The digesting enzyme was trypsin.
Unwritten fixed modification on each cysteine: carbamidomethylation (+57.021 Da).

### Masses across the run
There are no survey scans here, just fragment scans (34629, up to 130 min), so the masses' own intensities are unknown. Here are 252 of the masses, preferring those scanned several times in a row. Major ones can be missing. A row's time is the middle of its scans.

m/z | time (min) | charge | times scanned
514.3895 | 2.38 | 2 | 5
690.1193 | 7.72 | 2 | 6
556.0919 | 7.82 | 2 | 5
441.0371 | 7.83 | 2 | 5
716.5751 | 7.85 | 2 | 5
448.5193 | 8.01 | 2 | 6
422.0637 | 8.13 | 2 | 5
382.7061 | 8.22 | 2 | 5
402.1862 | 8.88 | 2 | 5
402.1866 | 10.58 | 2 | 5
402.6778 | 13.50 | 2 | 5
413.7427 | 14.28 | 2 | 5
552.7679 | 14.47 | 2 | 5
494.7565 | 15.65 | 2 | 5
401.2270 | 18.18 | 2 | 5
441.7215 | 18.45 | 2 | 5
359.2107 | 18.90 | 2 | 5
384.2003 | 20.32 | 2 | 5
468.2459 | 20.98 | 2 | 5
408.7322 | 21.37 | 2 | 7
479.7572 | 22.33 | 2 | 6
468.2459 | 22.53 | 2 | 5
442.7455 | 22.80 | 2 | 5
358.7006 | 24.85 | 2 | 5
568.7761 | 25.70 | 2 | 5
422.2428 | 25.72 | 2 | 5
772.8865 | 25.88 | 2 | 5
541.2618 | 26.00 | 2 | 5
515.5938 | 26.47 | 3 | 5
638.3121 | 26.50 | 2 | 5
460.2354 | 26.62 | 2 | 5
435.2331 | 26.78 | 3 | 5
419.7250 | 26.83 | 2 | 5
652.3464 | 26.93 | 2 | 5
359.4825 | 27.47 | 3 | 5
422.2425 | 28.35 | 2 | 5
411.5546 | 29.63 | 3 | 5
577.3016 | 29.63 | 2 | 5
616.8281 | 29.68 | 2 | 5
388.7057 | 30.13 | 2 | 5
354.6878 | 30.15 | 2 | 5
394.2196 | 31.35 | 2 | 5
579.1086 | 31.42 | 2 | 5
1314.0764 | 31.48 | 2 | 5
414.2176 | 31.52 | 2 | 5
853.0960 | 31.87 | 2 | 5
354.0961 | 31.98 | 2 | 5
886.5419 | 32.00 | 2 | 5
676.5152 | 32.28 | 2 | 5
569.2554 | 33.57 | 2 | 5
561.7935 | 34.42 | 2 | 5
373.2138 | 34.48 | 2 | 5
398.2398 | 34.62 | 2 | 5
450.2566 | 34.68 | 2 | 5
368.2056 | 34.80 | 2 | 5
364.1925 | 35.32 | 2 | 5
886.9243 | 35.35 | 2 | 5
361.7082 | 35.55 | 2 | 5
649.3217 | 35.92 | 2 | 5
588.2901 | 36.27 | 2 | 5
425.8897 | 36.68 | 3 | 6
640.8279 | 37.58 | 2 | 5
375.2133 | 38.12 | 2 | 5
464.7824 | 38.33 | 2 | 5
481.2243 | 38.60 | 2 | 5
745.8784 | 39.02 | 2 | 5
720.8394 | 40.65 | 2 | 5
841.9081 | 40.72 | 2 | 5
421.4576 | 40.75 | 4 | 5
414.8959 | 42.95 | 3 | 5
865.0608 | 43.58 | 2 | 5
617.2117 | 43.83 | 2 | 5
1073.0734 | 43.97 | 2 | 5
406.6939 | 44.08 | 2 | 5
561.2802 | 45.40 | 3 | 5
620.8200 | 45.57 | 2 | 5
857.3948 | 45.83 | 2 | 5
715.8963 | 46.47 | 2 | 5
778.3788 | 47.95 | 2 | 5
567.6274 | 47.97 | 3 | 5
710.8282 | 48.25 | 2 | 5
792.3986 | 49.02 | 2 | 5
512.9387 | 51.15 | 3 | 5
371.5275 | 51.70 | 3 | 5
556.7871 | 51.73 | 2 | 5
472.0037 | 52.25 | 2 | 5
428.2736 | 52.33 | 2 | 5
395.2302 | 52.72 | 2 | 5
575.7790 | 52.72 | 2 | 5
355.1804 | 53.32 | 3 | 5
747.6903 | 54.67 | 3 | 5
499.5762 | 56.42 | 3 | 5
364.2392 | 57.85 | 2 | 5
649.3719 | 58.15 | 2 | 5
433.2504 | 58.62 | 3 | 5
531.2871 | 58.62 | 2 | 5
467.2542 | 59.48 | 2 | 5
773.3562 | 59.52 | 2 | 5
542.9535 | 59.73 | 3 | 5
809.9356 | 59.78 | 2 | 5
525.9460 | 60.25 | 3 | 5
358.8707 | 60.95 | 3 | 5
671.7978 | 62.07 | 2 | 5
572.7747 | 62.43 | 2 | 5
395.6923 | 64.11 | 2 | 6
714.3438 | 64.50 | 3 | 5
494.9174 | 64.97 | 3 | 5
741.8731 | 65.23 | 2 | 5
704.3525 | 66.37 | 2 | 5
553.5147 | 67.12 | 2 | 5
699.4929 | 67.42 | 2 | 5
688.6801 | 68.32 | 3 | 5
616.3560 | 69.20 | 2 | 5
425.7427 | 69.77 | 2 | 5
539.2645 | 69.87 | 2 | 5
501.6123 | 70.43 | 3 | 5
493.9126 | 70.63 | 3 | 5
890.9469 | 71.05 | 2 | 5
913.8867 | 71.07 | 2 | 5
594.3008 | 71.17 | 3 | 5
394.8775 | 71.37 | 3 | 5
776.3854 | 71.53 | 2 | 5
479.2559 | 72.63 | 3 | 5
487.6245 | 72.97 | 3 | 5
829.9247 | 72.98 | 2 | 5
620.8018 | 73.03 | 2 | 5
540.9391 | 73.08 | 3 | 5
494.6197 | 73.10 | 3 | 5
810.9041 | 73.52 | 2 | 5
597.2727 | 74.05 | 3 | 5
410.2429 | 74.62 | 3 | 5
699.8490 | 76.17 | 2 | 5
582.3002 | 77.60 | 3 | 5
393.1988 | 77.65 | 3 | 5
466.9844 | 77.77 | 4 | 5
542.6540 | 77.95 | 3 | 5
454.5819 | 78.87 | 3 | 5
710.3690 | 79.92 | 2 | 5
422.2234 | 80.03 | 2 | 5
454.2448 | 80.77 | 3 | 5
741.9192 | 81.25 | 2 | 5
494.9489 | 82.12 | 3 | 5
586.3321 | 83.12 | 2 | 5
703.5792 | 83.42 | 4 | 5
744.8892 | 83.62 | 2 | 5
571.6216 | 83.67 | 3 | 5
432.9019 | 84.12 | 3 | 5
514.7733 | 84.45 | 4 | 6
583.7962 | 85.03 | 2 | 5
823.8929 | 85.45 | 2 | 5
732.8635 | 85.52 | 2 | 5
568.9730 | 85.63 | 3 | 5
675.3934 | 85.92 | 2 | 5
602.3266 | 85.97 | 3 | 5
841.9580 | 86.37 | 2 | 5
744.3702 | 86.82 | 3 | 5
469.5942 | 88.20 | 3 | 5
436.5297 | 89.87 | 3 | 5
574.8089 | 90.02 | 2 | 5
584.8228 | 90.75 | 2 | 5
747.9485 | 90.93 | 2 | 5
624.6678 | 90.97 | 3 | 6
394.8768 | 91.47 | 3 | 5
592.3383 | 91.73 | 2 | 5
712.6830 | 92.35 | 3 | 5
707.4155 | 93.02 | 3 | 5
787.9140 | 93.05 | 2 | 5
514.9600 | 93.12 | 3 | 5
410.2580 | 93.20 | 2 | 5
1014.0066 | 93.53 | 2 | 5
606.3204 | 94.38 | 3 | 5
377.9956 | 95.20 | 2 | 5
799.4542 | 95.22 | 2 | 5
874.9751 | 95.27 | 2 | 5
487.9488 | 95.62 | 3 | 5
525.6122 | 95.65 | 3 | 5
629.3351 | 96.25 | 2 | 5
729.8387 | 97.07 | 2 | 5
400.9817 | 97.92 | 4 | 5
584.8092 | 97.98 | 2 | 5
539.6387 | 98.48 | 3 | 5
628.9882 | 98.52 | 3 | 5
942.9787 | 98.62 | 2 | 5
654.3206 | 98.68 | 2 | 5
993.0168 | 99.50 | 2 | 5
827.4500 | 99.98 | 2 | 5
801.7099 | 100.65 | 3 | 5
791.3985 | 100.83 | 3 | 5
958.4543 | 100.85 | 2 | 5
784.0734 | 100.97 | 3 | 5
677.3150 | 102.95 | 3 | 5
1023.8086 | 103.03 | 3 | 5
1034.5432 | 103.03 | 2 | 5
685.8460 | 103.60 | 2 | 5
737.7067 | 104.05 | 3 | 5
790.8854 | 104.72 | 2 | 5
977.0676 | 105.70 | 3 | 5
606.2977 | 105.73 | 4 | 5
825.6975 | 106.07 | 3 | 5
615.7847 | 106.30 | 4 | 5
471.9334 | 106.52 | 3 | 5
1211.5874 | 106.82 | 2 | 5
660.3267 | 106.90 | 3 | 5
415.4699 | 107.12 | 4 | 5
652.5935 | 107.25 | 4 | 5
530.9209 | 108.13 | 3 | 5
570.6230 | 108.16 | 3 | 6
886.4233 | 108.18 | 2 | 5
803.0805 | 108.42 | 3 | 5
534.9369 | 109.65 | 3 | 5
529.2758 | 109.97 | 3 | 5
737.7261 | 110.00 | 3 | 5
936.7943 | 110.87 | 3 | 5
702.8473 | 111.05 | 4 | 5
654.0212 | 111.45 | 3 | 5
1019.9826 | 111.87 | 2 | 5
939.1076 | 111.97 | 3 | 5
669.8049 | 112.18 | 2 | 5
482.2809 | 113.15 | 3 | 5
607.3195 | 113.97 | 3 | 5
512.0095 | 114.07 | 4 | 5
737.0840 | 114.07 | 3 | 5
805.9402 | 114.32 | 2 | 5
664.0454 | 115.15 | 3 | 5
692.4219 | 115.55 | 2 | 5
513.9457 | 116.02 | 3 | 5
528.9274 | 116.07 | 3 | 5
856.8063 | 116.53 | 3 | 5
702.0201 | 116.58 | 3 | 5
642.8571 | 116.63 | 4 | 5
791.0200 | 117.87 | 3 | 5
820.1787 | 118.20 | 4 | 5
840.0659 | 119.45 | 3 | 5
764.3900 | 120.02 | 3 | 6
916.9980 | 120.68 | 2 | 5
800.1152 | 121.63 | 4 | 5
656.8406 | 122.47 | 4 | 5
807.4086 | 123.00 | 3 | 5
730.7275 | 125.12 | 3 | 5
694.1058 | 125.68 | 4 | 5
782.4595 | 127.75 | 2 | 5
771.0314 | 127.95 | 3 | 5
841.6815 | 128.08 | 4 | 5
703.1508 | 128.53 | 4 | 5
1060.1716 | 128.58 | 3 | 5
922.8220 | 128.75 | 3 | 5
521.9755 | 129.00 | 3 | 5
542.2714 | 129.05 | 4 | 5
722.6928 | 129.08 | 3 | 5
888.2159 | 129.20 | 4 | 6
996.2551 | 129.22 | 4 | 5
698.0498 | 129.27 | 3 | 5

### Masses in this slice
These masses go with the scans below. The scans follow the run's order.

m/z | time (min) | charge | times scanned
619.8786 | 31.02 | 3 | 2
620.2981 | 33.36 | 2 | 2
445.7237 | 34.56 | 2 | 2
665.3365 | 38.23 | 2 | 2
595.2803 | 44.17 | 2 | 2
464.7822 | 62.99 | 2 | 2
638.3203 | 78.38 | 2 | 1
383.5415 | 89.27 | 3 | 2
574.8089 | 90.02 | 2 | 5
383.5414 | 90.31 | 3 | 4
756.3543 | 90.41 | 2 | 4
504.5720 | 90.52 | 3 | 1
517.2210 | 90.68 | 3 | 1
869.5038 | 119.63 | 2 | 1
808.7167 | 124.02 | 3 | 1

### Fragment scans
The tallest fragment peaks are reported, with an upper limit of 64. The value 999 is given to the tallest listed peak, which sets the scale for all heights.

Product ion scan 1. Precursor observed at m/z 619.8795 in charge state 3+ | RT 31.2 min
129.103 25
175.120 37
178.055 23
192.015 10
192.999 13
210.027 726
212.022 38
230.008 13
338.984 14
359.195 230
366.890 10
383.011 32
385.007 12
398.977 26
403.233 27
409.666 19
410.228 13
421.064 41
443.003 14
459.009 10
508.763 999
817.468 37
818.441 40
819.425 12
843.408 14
Explained peaks: nothing assigned
Ranking: not identified

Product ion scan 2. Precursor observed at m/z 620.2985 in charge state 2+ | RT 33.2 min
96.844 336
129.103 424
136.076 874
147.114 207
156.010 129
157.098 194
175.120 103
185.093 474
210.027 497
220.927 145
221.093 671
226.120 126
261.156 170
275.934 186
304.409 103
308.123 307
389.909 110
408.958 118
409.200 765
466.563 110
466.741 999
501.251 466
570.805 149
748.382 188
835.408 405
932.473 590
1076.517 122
Explained peaks:
147.114: y1 +K
261.156: y2 +N
748.382: y7
835.408: y8 +S
932.473: y9 +P
466.741: y9²⁺
1076.517: y11 +GS
221.093: b2 +YG
308.123: b3 +S
129.103: y1-H2O
409.200: y8-H2O²⁺
501.251: y10-H2O²⁺
157.098: int. SP-CO
185.093: int. SP
136.076: imm(Y)
Ranking: {"YGSPSTESAVNK": "high"}

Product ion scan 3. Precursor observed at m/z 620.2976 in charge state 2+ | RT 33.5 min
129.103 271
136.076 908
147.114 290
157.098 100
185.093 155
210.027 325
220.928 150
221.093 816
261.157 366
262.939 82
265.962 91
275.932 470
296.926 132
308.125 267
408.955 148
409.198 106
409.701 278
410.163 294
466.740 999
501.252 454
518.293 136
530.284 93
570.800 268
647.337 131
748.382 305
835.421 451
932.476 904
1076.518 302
The same precursor as scan 2 and at about the same time. Shared peaks include that scan's b3, y1, y2, y7, y8, y9, y9²⁺ and y11.
Explained peaks:
147.114: y1 +K
261.157: y2 +N
518.293: y5 +SAV
647.337: y6 +E
748.382: y7 +T
835.421: y8 +S
932.476: y9 +P
466.740: y9²⁺
1076.518: y11 +GS
221.093: b2 +YG
308.125: b3 +S
129.103: y1-H2O
409.701: y8-NH3²⁺
501.252: y10-H2O²⁺
157.098: int. SP-CO
185.093: int. SP
136.076: imm(Y)
Ranking: {"YGSPSTESAVNK": "high"}

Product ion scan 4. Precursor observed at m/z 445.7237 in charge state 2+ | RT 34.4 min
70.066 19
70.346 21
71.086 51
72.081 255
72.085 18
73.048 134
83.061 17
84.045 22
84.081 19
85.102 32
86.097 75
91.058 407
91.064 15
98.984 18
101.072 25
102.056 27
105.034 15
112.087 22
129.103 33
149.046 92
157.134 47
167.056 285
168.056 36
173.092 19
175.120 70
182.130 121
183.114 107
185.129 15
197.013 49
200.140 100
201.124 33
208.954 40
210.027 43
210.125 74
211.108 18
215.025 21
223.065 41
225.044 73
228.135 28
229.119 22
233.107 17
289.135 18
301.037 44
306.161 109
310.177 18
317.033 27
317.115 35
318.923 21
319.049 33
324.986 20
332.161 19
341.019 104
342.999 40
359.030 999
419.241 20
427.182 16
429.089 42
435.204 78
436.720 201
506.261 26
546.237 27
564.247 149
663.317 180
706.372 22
Explained peaks:
175.120: y1 +R
306.161: y2 +M
435.204: y3 +E
564.247: y4 +E
663.317: y5 +V
332.161: y5²⁺
228.135: b2 +QV
289.135: y2-NH3
546.237: y4-H2O
210.125: b2-H2O
211.108: b2-NH3
310.177: b3-NH3
101.072: a1
200.140: a2
436.720: p-H2O²⁺
72.081: imm(V)
84.045: imm(E-H2O)
102.056: imm(E)
112.087: imm(R-NH3)
Ranking: {"QVVEEMR": "high"}

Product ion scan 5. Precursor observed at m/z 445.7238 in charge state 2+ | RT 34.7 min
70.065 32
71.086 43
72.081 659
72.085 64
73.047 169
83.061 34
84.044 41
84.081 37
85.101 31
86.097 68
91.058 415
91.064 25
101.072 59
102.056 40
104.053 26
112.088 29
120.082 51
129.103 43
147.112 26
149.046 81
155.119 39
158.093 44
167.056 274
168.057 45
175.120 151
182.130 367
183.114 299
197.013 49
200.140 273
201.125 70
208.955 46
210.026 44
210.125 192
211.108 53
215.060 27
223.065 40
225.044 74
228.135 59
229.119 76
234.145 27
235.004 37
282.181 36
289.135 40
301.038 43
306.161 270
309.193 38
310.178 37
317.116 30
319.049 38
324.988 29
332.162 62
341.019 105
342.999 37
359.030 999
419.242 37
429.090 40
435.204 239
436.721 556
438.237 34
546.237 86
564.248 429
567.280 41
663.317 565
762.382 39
Same precursor as scan 4 and at about the same time. The peaks in common include that scan's b2, y1, y2, y3, y4, y5 and y5²⁺.
Explained peaks:
175.120: y1 +R
306.161: y2 +M
435.204: y3 +E
564.248: y4 +E
663.317: y5 +V
332.162: y5²⁺
762.382: y6 +V
228.135: b2 +QV
158.093: y1-NH3
289.135: y2-NH3
546.237: y4-H2O
210.125: b2-H2O
211.108: b2-NH3
309.193: b3-H2O
310.178: b3-NH3
438.237: b4-H2O
567.280: b5-H2O
101.072: a1
200.140: a2
436.721: p-H2O²⁺
201.125: int. VE-CO
229.119: int. VE
72.081: imm(V)
84.044: imm(E-H2O)
102.056: imm(E)
104.053: imm(M)
112.088: imm(R-NH3)
Ranking: {"QVVEEMR": "high"}

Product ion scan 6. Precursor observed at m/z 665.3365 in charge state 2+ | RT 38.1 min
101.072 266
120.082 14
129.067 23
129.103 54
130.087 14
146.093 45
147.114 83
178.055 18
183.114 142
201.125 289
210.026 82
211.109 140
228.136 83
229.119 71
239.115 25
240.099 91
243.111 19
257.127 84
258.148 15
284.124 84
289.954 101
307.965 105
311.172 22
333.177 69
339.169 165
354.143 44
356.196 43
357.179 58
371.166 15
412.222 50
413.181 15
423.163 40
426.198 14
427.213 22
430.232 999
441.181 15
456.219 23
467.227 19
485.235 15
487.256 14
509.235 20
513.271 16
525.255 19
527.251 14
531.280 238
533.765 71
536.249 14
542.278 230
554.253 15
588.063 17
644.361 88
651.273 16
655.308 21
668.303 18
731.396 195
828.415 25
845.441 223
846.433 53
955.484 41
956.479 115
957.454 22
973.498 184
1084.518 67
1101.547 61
Explained peaks:
147.114: y1 +K
333.177: y3 +GE
430.232: y4 +P
531.280: y5 +T
644.361: y6 +L
731.396: y7 +S
845.441: y8 +N
973.498: y9 +Q
487.256: y9²⁺
1101.547: y10 +Q
229.119: b2 +EV
357.179: b3 +Q
485.235: b4 +Q
129.103: y1-H2O
130.087: y1-NH3
258.148: y2-H2O
412.222: y4-H2O
513.271: y5-H2O
828.415: y8-NH3
955.484: y9-H2O
956.479: y9-NH3
1084.518: y10-NH3
542.278: y10-H2O²⁺
211.109: b2-H2O
339.169: b3-H2O
467.227: b4-H2O
668.303: b6-H2O
201.125: a2
228.136: int. VQ
243.111: int. QN
257.127: int. QQ
284.124: int. PGE
356.196: int. VQQ
371.166: int. QQN
101.072: imm(Q)
Ranking: {"EVQQNSLTPGEK": "high"}

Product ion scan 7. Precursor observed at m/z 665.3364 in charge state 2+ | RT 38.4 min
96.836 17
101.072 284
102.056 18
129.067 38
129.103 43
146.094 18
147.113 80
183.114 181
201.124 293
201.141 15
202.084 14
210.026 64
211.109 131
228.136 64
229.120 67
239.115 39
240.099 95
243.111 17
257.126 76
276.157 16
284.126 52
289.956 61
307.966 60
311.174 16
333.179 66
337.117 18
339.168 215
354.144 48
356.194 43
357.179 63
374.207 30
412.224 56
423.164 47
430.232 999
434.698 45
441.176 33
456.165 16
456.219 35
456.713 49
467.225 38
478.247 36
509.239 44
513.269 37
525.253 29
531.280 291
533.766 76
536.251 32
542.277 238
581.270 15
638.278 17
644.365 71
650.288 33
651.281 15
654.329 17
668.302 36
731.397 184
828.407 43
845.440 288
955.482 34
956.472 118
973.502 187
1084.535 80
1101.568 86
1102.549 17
Same precursor as scan 6 and at about the same time. Shared peaks include scan 6's y3, y4, y5, y6, y7, y8, y9 and y10.
Explained peaks:
147.113: y1 +K
276.157: y2 +E
333.179: y3 +G
430.232: y4 +P
531.280: y5 +T
644.365: y6 +L
731.397: y7 +S
845.440: y8 +N
973.502: y9 +Q
1101.568: y10 +Q
229.120: b2 +EV
357.179: b3 +Q
129.103: y1-H2O
412.224: y4-H2O
513.269: y5-H2O
828.407: y8-NH3
955.482: y9-H2O
956.472: y9-NH3
478.247: y9-H2O²⁺
1084.535: y10-NH3
542.277: y10-H2O²⁺
211.109: b2-H2O
339.168: b3-H2O
467.225: b4-H2O
581.270: b5-H2O
668.302: b6-H2O
102.056: a1
201.124: a2
202.084: int. NS
228.136: int. VQ
243.111: int. QN
257.126: int. QQ
284.126: int. PGE
356.194: int. VQQ
101.072: imm(Q)
Ranking: {"EVQQNSLTPGEK": "high"}

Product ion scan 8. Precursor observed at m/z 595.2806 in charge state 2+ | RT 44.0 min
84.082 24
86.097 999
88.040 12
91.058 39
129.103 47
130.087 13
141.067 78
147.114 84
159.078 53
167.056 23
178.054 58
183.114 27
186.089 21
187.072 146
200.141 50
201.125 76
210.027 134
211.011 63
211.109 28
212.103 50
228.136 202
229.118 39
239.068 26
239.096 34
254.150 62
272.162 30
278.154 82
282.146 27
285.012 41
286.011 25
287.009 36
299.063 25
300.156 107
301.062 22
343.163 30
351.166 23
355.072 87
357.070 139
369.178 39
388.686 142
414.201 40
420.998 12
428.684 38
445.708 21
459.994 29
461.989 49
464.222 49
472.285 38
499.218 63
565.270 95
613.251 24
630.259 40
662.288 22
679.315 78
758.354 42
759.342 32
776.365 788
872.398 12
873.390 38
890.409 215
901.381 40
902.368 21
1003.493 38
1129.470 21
Explained peaks:
147.114: y1 +K
278.154: y2 +M
464.222: y4 +GE
565.270: y5 +T
679.315: y6 +N
776.365: y7 +P
388.686: y7²⁺
890.409: y8 +N
445.708: y8²⁺
1003.493: y9 +I
187.072: b2 +AD
300.156: b3 +I
414.201: b4 +N
129.103: y1-H2O
130.087: y1-NH3
662.288: y6-NH3
758.354: y7-H2O
759.342: y7-NH3
872.398: y8-H2O
873.390: y8-NH3
282.146: b3-H2O
159.078: a2
272.162: a3
200.141: int. IN-CO
201.125: int. DI-CO
212.103: int. NP
228.136: int. IN
229.118: int. DI
343.163: int. DIN
499.218: int. PNTGE
630.259: int. PNTGEM
84.082: imm(K-NH3)
86.097: imm(L/I)
88.040: imm(D)
Ranking: {"ADINPNTGEMK": "high"}

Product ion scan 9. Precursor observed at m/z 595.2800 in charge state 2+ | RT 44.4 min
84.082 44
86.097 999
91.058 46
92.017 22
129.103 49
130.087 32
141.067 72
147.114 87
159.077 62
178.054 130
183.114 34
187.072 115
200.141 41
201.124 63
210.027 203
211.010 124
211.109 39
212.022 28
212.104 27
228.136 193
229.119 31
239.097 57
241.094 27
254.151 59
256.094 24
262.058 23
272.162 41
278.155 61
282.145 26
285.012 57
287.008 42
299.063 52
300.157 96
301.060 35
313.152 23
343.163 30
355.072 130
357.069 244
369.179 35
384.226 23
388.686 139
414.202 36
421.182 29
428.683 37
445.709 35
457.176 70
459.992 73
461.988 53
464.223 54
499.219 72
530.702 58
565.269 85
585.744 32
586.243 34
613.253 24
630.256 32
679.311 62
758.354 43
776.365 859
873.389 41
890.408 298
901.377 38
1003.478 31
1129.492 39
Same precursor as scan 8 and at about the same time. Shared peaks include that scan's y2, y4, y5, y6, y7, y7²⁺, y8 and y8²⁺.
Explained peaks:
147.114: y1 +K
278.155: y2 +M
464.223: y4 +GE
565.269: y5 +T
679.311: y6 +N
776.365: y7 +P
388.686: y7²⁺
890.408: y8 +N
445.709: y8²⁺
187.072: b2 +AD
300.157: b3 +I
414.202: b4 +N
129.103: y1-H2O
130.087: y1-NH3
758.354: y7-H2O
873.389: y8-NH3
282.145: b3-H2O
159.077: a2
272.162: a3
200.141: int. IN-CO
201.124: int. DI-CO
212.104: int. NP
228.136: int. IN
229.119: int. DI
313.152: int. PNT
343.163: int. DIN
499.219: int. PNTGE
630.256: int. PNTGEM
84.082: imm(K-NH3)
86.097: imm(L/I)
Ranking: {"ADINPNTGEMK": "high"}

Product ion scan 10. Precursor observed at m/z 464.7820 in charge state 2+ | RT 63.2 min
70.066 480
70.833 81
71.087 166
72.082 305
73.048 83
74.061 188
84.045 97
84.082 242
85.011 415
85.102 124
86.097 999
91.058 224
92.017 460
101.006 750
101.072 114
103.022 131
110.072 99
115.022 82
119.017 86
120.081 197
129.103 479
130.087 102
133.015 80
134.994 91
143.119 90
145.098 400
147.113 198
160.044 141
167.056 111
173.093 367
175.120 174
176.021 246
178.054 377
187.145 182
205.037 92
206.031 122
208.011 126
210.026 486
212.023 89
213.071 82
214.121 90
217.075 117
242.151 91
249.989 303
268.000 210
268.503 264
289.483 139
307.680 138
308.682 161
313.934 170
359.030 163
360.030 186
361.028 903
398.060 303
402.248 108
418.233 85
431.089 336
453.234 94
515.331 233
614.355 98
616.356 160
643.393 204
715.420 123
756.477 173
Explained peaks: nothing assigned
Ranking: no reliable match

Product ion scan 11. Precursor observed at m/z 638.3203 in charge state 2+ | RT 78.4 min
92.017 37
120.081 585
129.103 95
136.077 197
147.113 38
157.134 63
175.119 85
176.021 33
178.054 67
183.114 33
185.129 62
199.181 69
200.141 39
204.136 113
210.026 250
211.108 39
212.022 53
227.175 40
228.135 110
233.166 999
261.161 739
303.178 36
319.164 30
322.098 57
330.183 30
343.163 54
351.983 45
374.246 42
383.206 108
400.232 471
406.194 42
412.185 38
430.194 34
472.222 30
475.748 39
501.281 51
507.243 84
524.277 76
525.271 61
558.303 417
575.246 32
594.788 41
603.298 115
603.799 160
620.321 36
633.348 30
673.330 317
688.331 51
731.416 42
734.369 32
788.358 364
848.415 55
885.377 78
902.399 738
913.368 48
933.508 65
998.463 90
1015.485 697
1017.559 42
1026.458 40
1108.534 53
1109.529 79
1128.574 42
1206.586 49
Explained peaks:
175.119: y1 +R
303.178: y3 +GA
400.232: y4 +P
501.281: y5 +T
558.303: y6 +G
673.330: y7 +D
788.358: y8 +D
902.399: y9 +N
1015.485: y10 +L
1128.574: y11 +L
261.161: b2 +FL
374.246: b3 +L
383.206: y4-NH3
885.377: y9-NH3
998.463: y10-NH3
233.166: a2
199.181: int. LL-CO
200.141: int. LN-CO
227.175: int. LL
228.135: int. LN
343.163: int. LND
120.081: imm(F)
Ranking: {"FLLNDDGTPGAR": "high"}

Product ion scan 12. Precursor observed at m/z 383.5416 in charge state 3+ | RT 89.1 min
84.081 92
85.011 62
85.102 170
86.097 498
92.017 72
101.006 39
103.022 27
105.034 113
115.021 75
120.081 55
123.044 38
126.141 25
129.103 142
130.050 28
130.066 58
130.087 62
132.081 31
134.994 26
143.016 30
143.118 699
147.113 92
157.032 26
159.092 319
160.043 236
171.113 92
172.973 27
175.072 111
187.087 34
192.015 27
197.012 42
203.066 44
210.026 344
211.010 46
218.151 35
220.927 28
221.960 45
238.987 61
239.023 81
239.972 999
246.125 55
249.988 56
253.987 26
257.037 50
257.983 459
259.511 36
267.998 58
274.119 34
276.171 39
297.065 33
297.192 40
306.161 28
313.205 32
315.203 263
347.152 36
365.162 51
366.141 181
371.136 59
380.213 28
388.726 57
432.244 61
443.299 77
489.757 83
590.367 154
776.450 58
Explained peaks:
147.113: y1 +K
218.151: y2 +A
315.203: y3 +P
443.299: y4 +K
590.367: y5 +F
776.450: y6 +W
388.726: y6²⁺
432.244: y7²⁺ +S
489.757: y8²⁺ +D
171.113: b2 +GL
129.103: y1-H2O
130.087: y1-NH3
297.192: y3-H2O
380.213: y6-NH3²⁺
143.118: a2
84.081: imm(K-NH3)
86.097: imm(L/I)
120.081: imm(F)
159.092: imm(W)
Ranking: {"GLDSWFKPAK": "high"}

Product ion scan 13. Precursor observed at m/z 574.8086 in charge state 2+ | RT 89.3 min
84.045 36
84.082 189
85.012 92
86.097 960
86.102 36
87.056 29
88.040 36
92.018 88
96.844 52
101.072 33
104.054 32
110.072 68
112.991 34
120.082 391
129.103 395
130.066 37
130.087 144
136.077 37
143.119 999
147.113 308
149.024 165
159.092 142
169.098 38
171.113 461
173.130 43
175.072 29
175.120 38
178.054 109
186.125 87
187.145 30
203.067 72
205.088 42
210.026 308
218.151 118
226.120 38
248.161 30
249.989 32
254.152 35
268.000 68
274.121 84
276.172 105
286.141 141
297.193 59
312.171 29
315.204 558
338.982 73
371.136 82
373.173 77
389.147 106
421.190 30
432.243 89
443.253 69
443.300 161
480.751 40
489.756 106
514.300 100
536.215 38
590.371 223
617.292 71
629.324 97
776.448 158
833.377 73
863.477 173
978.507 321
The same neutral mass as scan 12, in a different charge state and at about the same time. The peaks in common include scan 12's y1, y2, y3, y4, y5, y6, y7²⁺ and y8²⁺.
Explained peaks:
147.113: y1 +K
218.151: y2 +A
315.204: y3 +P
443.300: y4 +K
590.371: y5 +F
776.448: y6 +W
863.477: y7 +S
432.243: y7²⁺
978.507: y8 +D
489.756: y8²⁺
171.113: b2 +GL
286.141: b3 +D
373.173: b4 +S
129.103: y1-H2O
130.087: y1-NH3
297.193: y3-H2O
480.751: y8-H2O²⁺
143.119: a2
169.098: int. PA
175.072: int. DS-CO
203.067: int. DS
274.121: int. SW
276.172: int. FK
371.136: int. DSW-H2O
389.147: int. DSW
421.190: int. SWF
536.215: int. DSWF
84.082: imm(K-NH3)
86.097: imm(L/I)
88.040: imm(D)
120.082: imm(F)
159.092: imm(W)
Ranking: {"GLDSWFKPAK": "high"}

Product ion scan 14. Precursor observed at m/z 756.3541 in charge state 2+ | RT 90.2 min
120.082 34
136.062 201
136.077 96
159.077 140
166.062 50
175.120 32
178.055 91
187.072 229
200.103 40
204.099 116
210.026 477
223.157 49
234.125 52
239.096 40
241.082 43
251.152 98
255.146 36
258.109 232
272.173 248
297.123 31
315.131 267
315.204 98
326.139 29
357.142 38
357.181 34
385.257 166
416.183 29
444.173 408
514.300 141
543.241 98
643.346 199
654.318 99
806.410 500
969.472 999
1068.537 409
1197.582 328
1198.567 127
Explained peaks:
175.120: y1 +R
272.173: y2 +P
385.257: y3 +L
514.300: y4 +E
643.346: y5 +E
806.410: y6 +Y
969.472: y7 +Y
1068.537: y8 +V
1197.582: y9 +E
187.072: b2 +DA
315.131: b3 +Q
444.173: b4 +E
543.241: b5 +V
255.146: y2-NH3
654.318: y10-H2O²⁺
297.123: b3-H2O
159.077: a2
200.103: int. AQ
258.109: int. QE
357.181: int. QEV
136.077: imm(Y)
Ranking: {"DAQEVYYEELPR": "high"}

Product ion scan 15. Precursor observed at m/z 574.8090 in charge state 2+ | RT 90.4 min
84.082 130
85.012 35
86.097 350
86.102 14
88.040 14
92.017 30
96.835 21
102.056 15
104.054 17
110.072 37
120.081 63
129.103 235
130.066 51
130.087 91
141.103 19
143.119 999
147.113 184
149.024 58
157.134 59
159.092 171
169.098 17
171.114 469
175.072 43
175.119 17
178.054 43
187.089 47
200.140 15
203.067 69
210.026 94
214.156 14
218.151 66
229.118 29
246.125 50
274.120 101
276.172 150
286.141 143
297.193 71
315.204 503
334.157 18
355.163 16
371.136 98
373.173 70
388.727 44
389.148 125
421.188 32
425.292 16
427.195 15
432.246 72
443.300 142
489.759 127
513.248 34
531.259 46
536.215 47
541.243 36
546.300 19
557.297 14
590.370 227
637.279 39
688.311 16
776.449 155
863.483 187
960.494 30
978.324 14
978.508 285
Same neutral mass as scan 12, in a different charge state. The peaks in common include scan 12's y2, y3, y4, y5, y6, y6²⁺, y7²⁺ and y8²⁺.
Explained peaks:
147.113: y1 +K
218.151: y2 +A
315.204: y3 +P
443.300: y4 +K
590.370: y5 +F
776.449: y6 +W
388.727: y6²⁺
863.483: y7 +S
432.246: y7²⁺
978.508: y8 +D
489.759: y8²⁺
546.300: y9²⁺ +L
171.114: b2 +GL
286.141: b3 +D
373.173: b4 +S
129.103: y1-H2O
130.087: y1-NH3
200.140: y2-H2O
297.193: y3-H2O
425.292: y4-H2O
960.494: y8-H2O
355.163: b4-H2O
541.243: b5-H2O
688.311: b6-H2O
143.119: a2
141.103: int. PA-CO
169.098: int. PA
175.072: int. DS-CO
203.067: int. DS
229.118: int. LD
246.125: int. SW-CO
274.120: int. SW
276.172: int. FK
334.157: int. WF
371.136: int. DSW-H2O
389.148: int. DSW
421.188: int. SWF
536.215: int. DSWF
84.082: imm(K-NH3)
86.097: imm(L/I)
88.040: imm(D)
120.081: imm(F)
159.092: imm(W)
Ranking: {"GLDSWFKPAK": "high"}

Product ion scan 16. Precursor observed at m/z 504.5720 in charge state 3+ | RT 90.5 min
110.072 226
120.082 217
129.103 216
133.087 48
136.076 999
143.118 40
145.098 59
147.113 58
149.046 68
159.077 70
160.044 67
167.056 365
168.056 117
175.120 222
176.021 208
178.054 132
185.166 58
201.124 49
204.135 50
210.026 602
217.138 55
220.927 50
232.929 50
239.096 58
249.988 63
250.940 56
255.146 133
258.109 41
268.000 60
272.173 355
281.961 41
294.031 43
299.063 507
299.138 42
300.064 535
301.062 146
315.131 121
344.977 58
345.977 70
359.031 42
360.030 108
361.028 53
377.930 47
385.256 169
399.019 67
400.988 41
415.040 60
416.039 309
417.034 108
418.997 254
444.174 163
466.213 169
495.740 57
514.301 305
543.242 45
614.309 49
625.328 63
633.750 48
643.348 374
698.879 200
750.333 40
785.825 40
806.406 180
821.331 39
Same neutral mass as scan 14, at another charge and at about the same time. Recurring here: scan 14's b4, b5, y1, y2, y3, y4, y5 and y6.
Explained peaks:
175.120: y1 +R
272.173: y2 +P
385.256: y3 +L
514.301: y4 +E
643.348: y5 +E
806.406: y6 +Y
315.131: b3 +DAQ
444.174: b4 +E
543.242: b5 +V
255.146: y2-NH3
625.328: y5-H2O
159.077: a2
136.076: imm(Y)
Ranking: {"DAQEVYYEELPR": "high"}

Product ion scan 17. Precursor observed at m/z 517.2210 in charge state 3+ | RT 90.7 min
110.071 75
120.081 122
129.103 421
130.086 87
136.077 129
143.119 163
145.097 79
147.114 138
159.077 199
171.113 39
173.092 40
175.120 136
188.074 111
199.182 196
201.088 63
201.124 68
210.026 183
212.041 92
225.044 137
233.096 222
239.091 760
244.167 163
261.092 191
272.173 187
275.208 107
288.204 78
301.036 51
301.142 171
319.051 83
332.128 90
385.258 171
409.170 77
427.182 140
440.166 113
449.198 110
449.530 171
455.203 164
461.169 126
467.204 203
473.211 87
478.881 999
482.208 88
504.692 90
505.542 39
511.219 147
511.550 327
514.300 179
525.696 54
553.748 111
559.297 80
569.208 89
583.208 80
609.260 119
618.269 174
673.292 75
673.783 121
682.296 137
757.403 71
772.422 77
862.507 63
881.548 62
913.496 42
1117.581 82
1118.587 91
Against scan 16, this peptide measures about 37.95 Da heavier. Shared peaks include scan 16's y1, y2, y3 and y4.
Explained peaks:
175.120: y1 +R
272.173: y2 +P
385.258: y3 +L
514.300: y4 +E
553.748: y8²⁺
618.269: y9²⁺ +E
682.296: y10²⁺ +Q
455.203: y10³⁺
478.881: y11³⁺ +A
609.260: y9-H2O²⁺
673.292: y10-H2O²⁺
673.783: y10-NH3²⁺
159.077: a2
511.219: p-H2O³⁺
511.550: p-NH3³⁺
136.077: imm(Y)
Ranking: {"DAQEVYYEELPR and a calcium ion in place of two protons (+37.947 Da), position not fixed by the fragments": "fairly high"}

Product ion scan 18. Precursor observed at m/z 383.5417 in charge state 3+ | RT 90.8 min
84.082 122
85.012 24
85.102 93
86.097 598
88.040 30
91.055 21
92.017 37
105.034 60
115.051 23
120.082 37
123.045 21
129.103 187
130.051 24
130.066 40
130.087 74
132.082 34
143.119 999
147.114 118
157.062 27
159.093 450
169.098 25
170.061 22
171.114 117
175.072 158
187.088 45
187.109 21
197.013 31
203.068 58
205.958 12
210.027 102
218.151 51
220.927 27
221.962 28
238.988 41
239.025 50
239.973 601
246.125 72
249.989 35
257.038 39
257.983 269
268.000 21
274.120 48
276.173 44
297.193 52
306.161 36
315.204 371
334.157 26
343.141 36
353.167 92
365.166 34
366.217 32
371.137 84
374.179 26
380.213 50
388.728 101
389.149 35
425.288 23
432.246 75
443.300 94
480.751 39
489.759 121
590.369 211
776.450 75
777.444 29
The same neutral mass as scan 15, in a different charge state and at about the same time. The peaks in common include that scan's y2, y3, y4, y5, y6, y6²⁺, y7²⁺ and y8²⁺.
Explained peaks:
147.114: y1 +K
218.151: y2 +A
315.204: y3 +P
443.300: y4 +K
590.369: y5 +F
776.450: y6 +W
388.728: y6²⁺
432.246: y7²⁺ +S
489.759: y8²⁺ +D
171.114: b2 +GL
129.103: y1-H2O
130.087: y1-NH3
297.193: y3-H2O
425.288: y4-H2O
380.213: y6-NH3²⁺
480.751: y8-H2O²⁺
143.119: a2
169.098: int. PA
175.072: int. DS-CO
203.068: int. DS
246.125: int. SW-CO
274.120: int. SW
276.173: int. FK
306.161: int. WF-CO
334.157: int. WF
371.137: int. DSW-H2O
389.149: int. DSW
84.082: imm(K-NH3)
86.097: imm(L/I)
88.040: imm(D)
120.082: imm(F)
159.093: imm(W)
Ranking: {"GLDSWFKPAK": "high"}

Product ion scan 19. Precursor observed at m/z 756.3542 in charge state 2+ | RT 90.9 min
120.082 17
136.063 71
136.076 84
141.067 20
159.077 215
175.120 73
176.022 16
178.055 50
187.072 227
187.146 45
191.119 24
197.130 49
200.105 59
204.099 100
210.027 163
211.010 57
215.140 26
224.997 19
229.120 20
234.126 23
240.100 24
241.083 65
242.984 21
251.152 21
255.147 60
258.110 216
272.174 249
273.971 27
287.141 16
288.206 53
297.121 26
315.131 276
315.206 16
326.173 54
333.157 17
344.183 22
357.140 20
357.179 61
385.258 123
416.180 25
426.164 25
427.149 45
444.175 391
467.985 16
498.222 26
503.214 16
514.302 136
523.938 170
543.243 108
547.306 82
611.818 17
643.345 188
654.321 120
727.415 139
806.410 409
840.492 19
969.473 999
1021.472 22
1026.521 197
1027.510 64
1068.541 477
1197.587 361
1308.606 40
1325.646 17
Same precursor as scan 14. Recurring here: that scan's y2, y3, y4, y5, y6, y7, y8 and y9.
Explained peaks:
175.120: y1 +R
272.174: y2 +P
385.258: y3 +L
514.302: y4 +E
643.345: y5 +E
806.410: y6 +Y
969.473: y7 +Y
1068.541: y8 +V
1197.587: y9 +E
1325.646: y10 +Q
187.072: b2 +DA
315.131: b3 +Q
444.175: b4 +E
543.243: b5 +V
255.147: y2-NH3
654.321: y10-H2O²⁺
297.121: b3-H2O
426.164: b4-H2O
427.149: b4-NH3
159.077: a2
416.180: a4
200.105: int. AQ
229.120: int. EV
240.100: int. QE-H2O
258.110: int. QE
357.179: int. QEV
136.076: imm(Y)
Ranking: {"DAQEVYYEELPR": "high"}

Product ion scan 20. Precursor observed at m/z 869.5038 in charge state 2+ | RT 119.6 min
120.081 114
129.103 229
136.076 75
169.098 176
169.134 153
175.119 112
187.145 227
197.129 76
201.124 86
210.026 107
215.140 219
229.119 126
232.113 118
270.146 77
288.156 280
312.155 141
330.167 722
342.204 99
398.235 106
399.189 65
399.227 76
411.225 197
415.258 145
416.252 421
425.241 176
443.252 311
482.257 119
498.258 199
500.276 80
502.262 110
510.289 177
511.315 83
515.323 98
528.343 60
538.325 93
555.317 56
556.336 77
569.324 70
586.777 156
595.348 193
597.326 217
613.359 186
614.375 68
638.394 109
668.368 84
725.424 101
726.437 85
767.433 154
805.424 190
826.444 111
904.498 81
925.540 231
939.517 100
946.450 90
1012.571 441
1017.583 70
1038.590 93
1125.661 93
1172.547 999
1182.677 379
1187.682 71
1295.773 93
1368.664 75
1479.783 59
Explained peaks:
288.156: y3 +PAT
416.252: y4 +K
515.323: y5 +V
925.540: y9
1012.571: y10 +S
1125.661: y11 +I
1182.677: y12 +G
1295.773: y13 +L
215.140: b2 +TL
330.167: b3 +D
443.252: b4 +L
556.336: b5 +L
613.359: b6 +G
726.437: b7 +I
270.146: y3-H2O
399.227: y4-NH3
197.129: b2-H2O
312.155: b3-H2O
425.241: b4-H2O
538.325: b5-H2O
595.348: b6-H2O
187.145: a2
415.258: a4
528.343: a5
169.098: int. PA
201.124: int. IS
229.119: int. LD
342.204: int. LDL
399.189: int. SPVD
411.225: int. PVDV
638.394: int. PVDVVK
Ranking: {"TLDLLGISPVDVVKPAT": "high"}

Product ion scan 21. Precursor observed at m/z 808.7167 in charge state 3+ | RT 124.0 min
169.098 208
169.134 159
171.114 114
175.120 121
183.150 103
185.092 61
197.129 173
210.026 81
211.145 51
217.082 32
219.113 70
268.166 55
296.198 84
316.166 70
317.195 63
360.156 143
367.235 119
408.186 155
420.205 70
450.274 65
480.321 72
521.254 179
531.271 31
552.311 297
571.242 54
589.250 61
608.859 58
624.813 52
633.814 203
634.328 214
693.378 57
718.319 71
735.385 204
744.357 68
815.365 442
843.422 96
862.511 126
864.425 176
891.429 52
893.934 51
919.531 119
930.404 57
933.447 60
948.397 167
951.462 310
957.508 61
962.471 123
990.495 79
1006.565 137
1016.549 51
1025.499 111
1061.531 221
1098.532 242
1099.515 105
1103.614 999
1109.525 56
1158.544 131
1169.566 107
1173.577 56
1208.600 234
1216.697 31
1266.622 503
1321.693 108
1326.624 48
Explained peaks:
175.120: y1 +R
420.205: y3 +NM
521.254: y4 +T
735.385: y6 +TI
864.425: y7 +E
951.462: y8 +S
1098.532: y9 +F
1169.566: y10 +A
1266.622: y11 +P
633.814: y11²⁺
171.114: b2 +VA
589.250: b6
948.397: b9 +PFD
1158.544: b11 +PL
1326.624: b13 +PA
933.447: y8-H2O
624.813: y11-H2O²⁺
571.242: b6-H2O
815.365: b8-H2O
316.166: int. PAF
360.156: int. PFD
Ranking: {"VASEDSPFDPLPAFSETITNMR": "high"}

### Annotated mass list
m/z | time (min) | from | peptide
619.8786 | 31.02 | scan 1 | unassigned
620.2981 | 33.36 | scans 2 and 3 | YGSPSTESAVNK
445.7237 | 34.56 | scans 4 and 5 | QVVEEMR
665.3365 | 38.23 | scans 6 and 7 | EVQQNSLTPGEK
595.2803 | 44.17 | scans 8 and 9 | ADINPNTGEMK
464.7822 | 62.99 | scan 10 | unassigned
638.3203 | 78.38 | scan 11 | FLLNDDGTPGAR
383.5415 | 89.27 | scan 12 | GLDSWFKPAK
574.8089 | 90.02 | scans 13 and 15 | GLDSWFKPAK
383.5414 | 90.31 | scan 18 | GLDSWFKPAK
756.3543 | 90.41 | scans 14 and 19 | DAQEVYYEELPR
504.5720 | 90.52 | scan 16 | DAQEVYYEELPR
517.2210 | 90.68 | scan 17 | DAQEVYYEELPR with a calcium ion in place of two protons (+37.947 Da) (unlocalised)
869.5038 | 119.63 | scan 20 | TLDLLGISPVDVVKPAT
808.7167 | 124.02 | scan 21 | VASEDSPFDPLPAFSETITNMR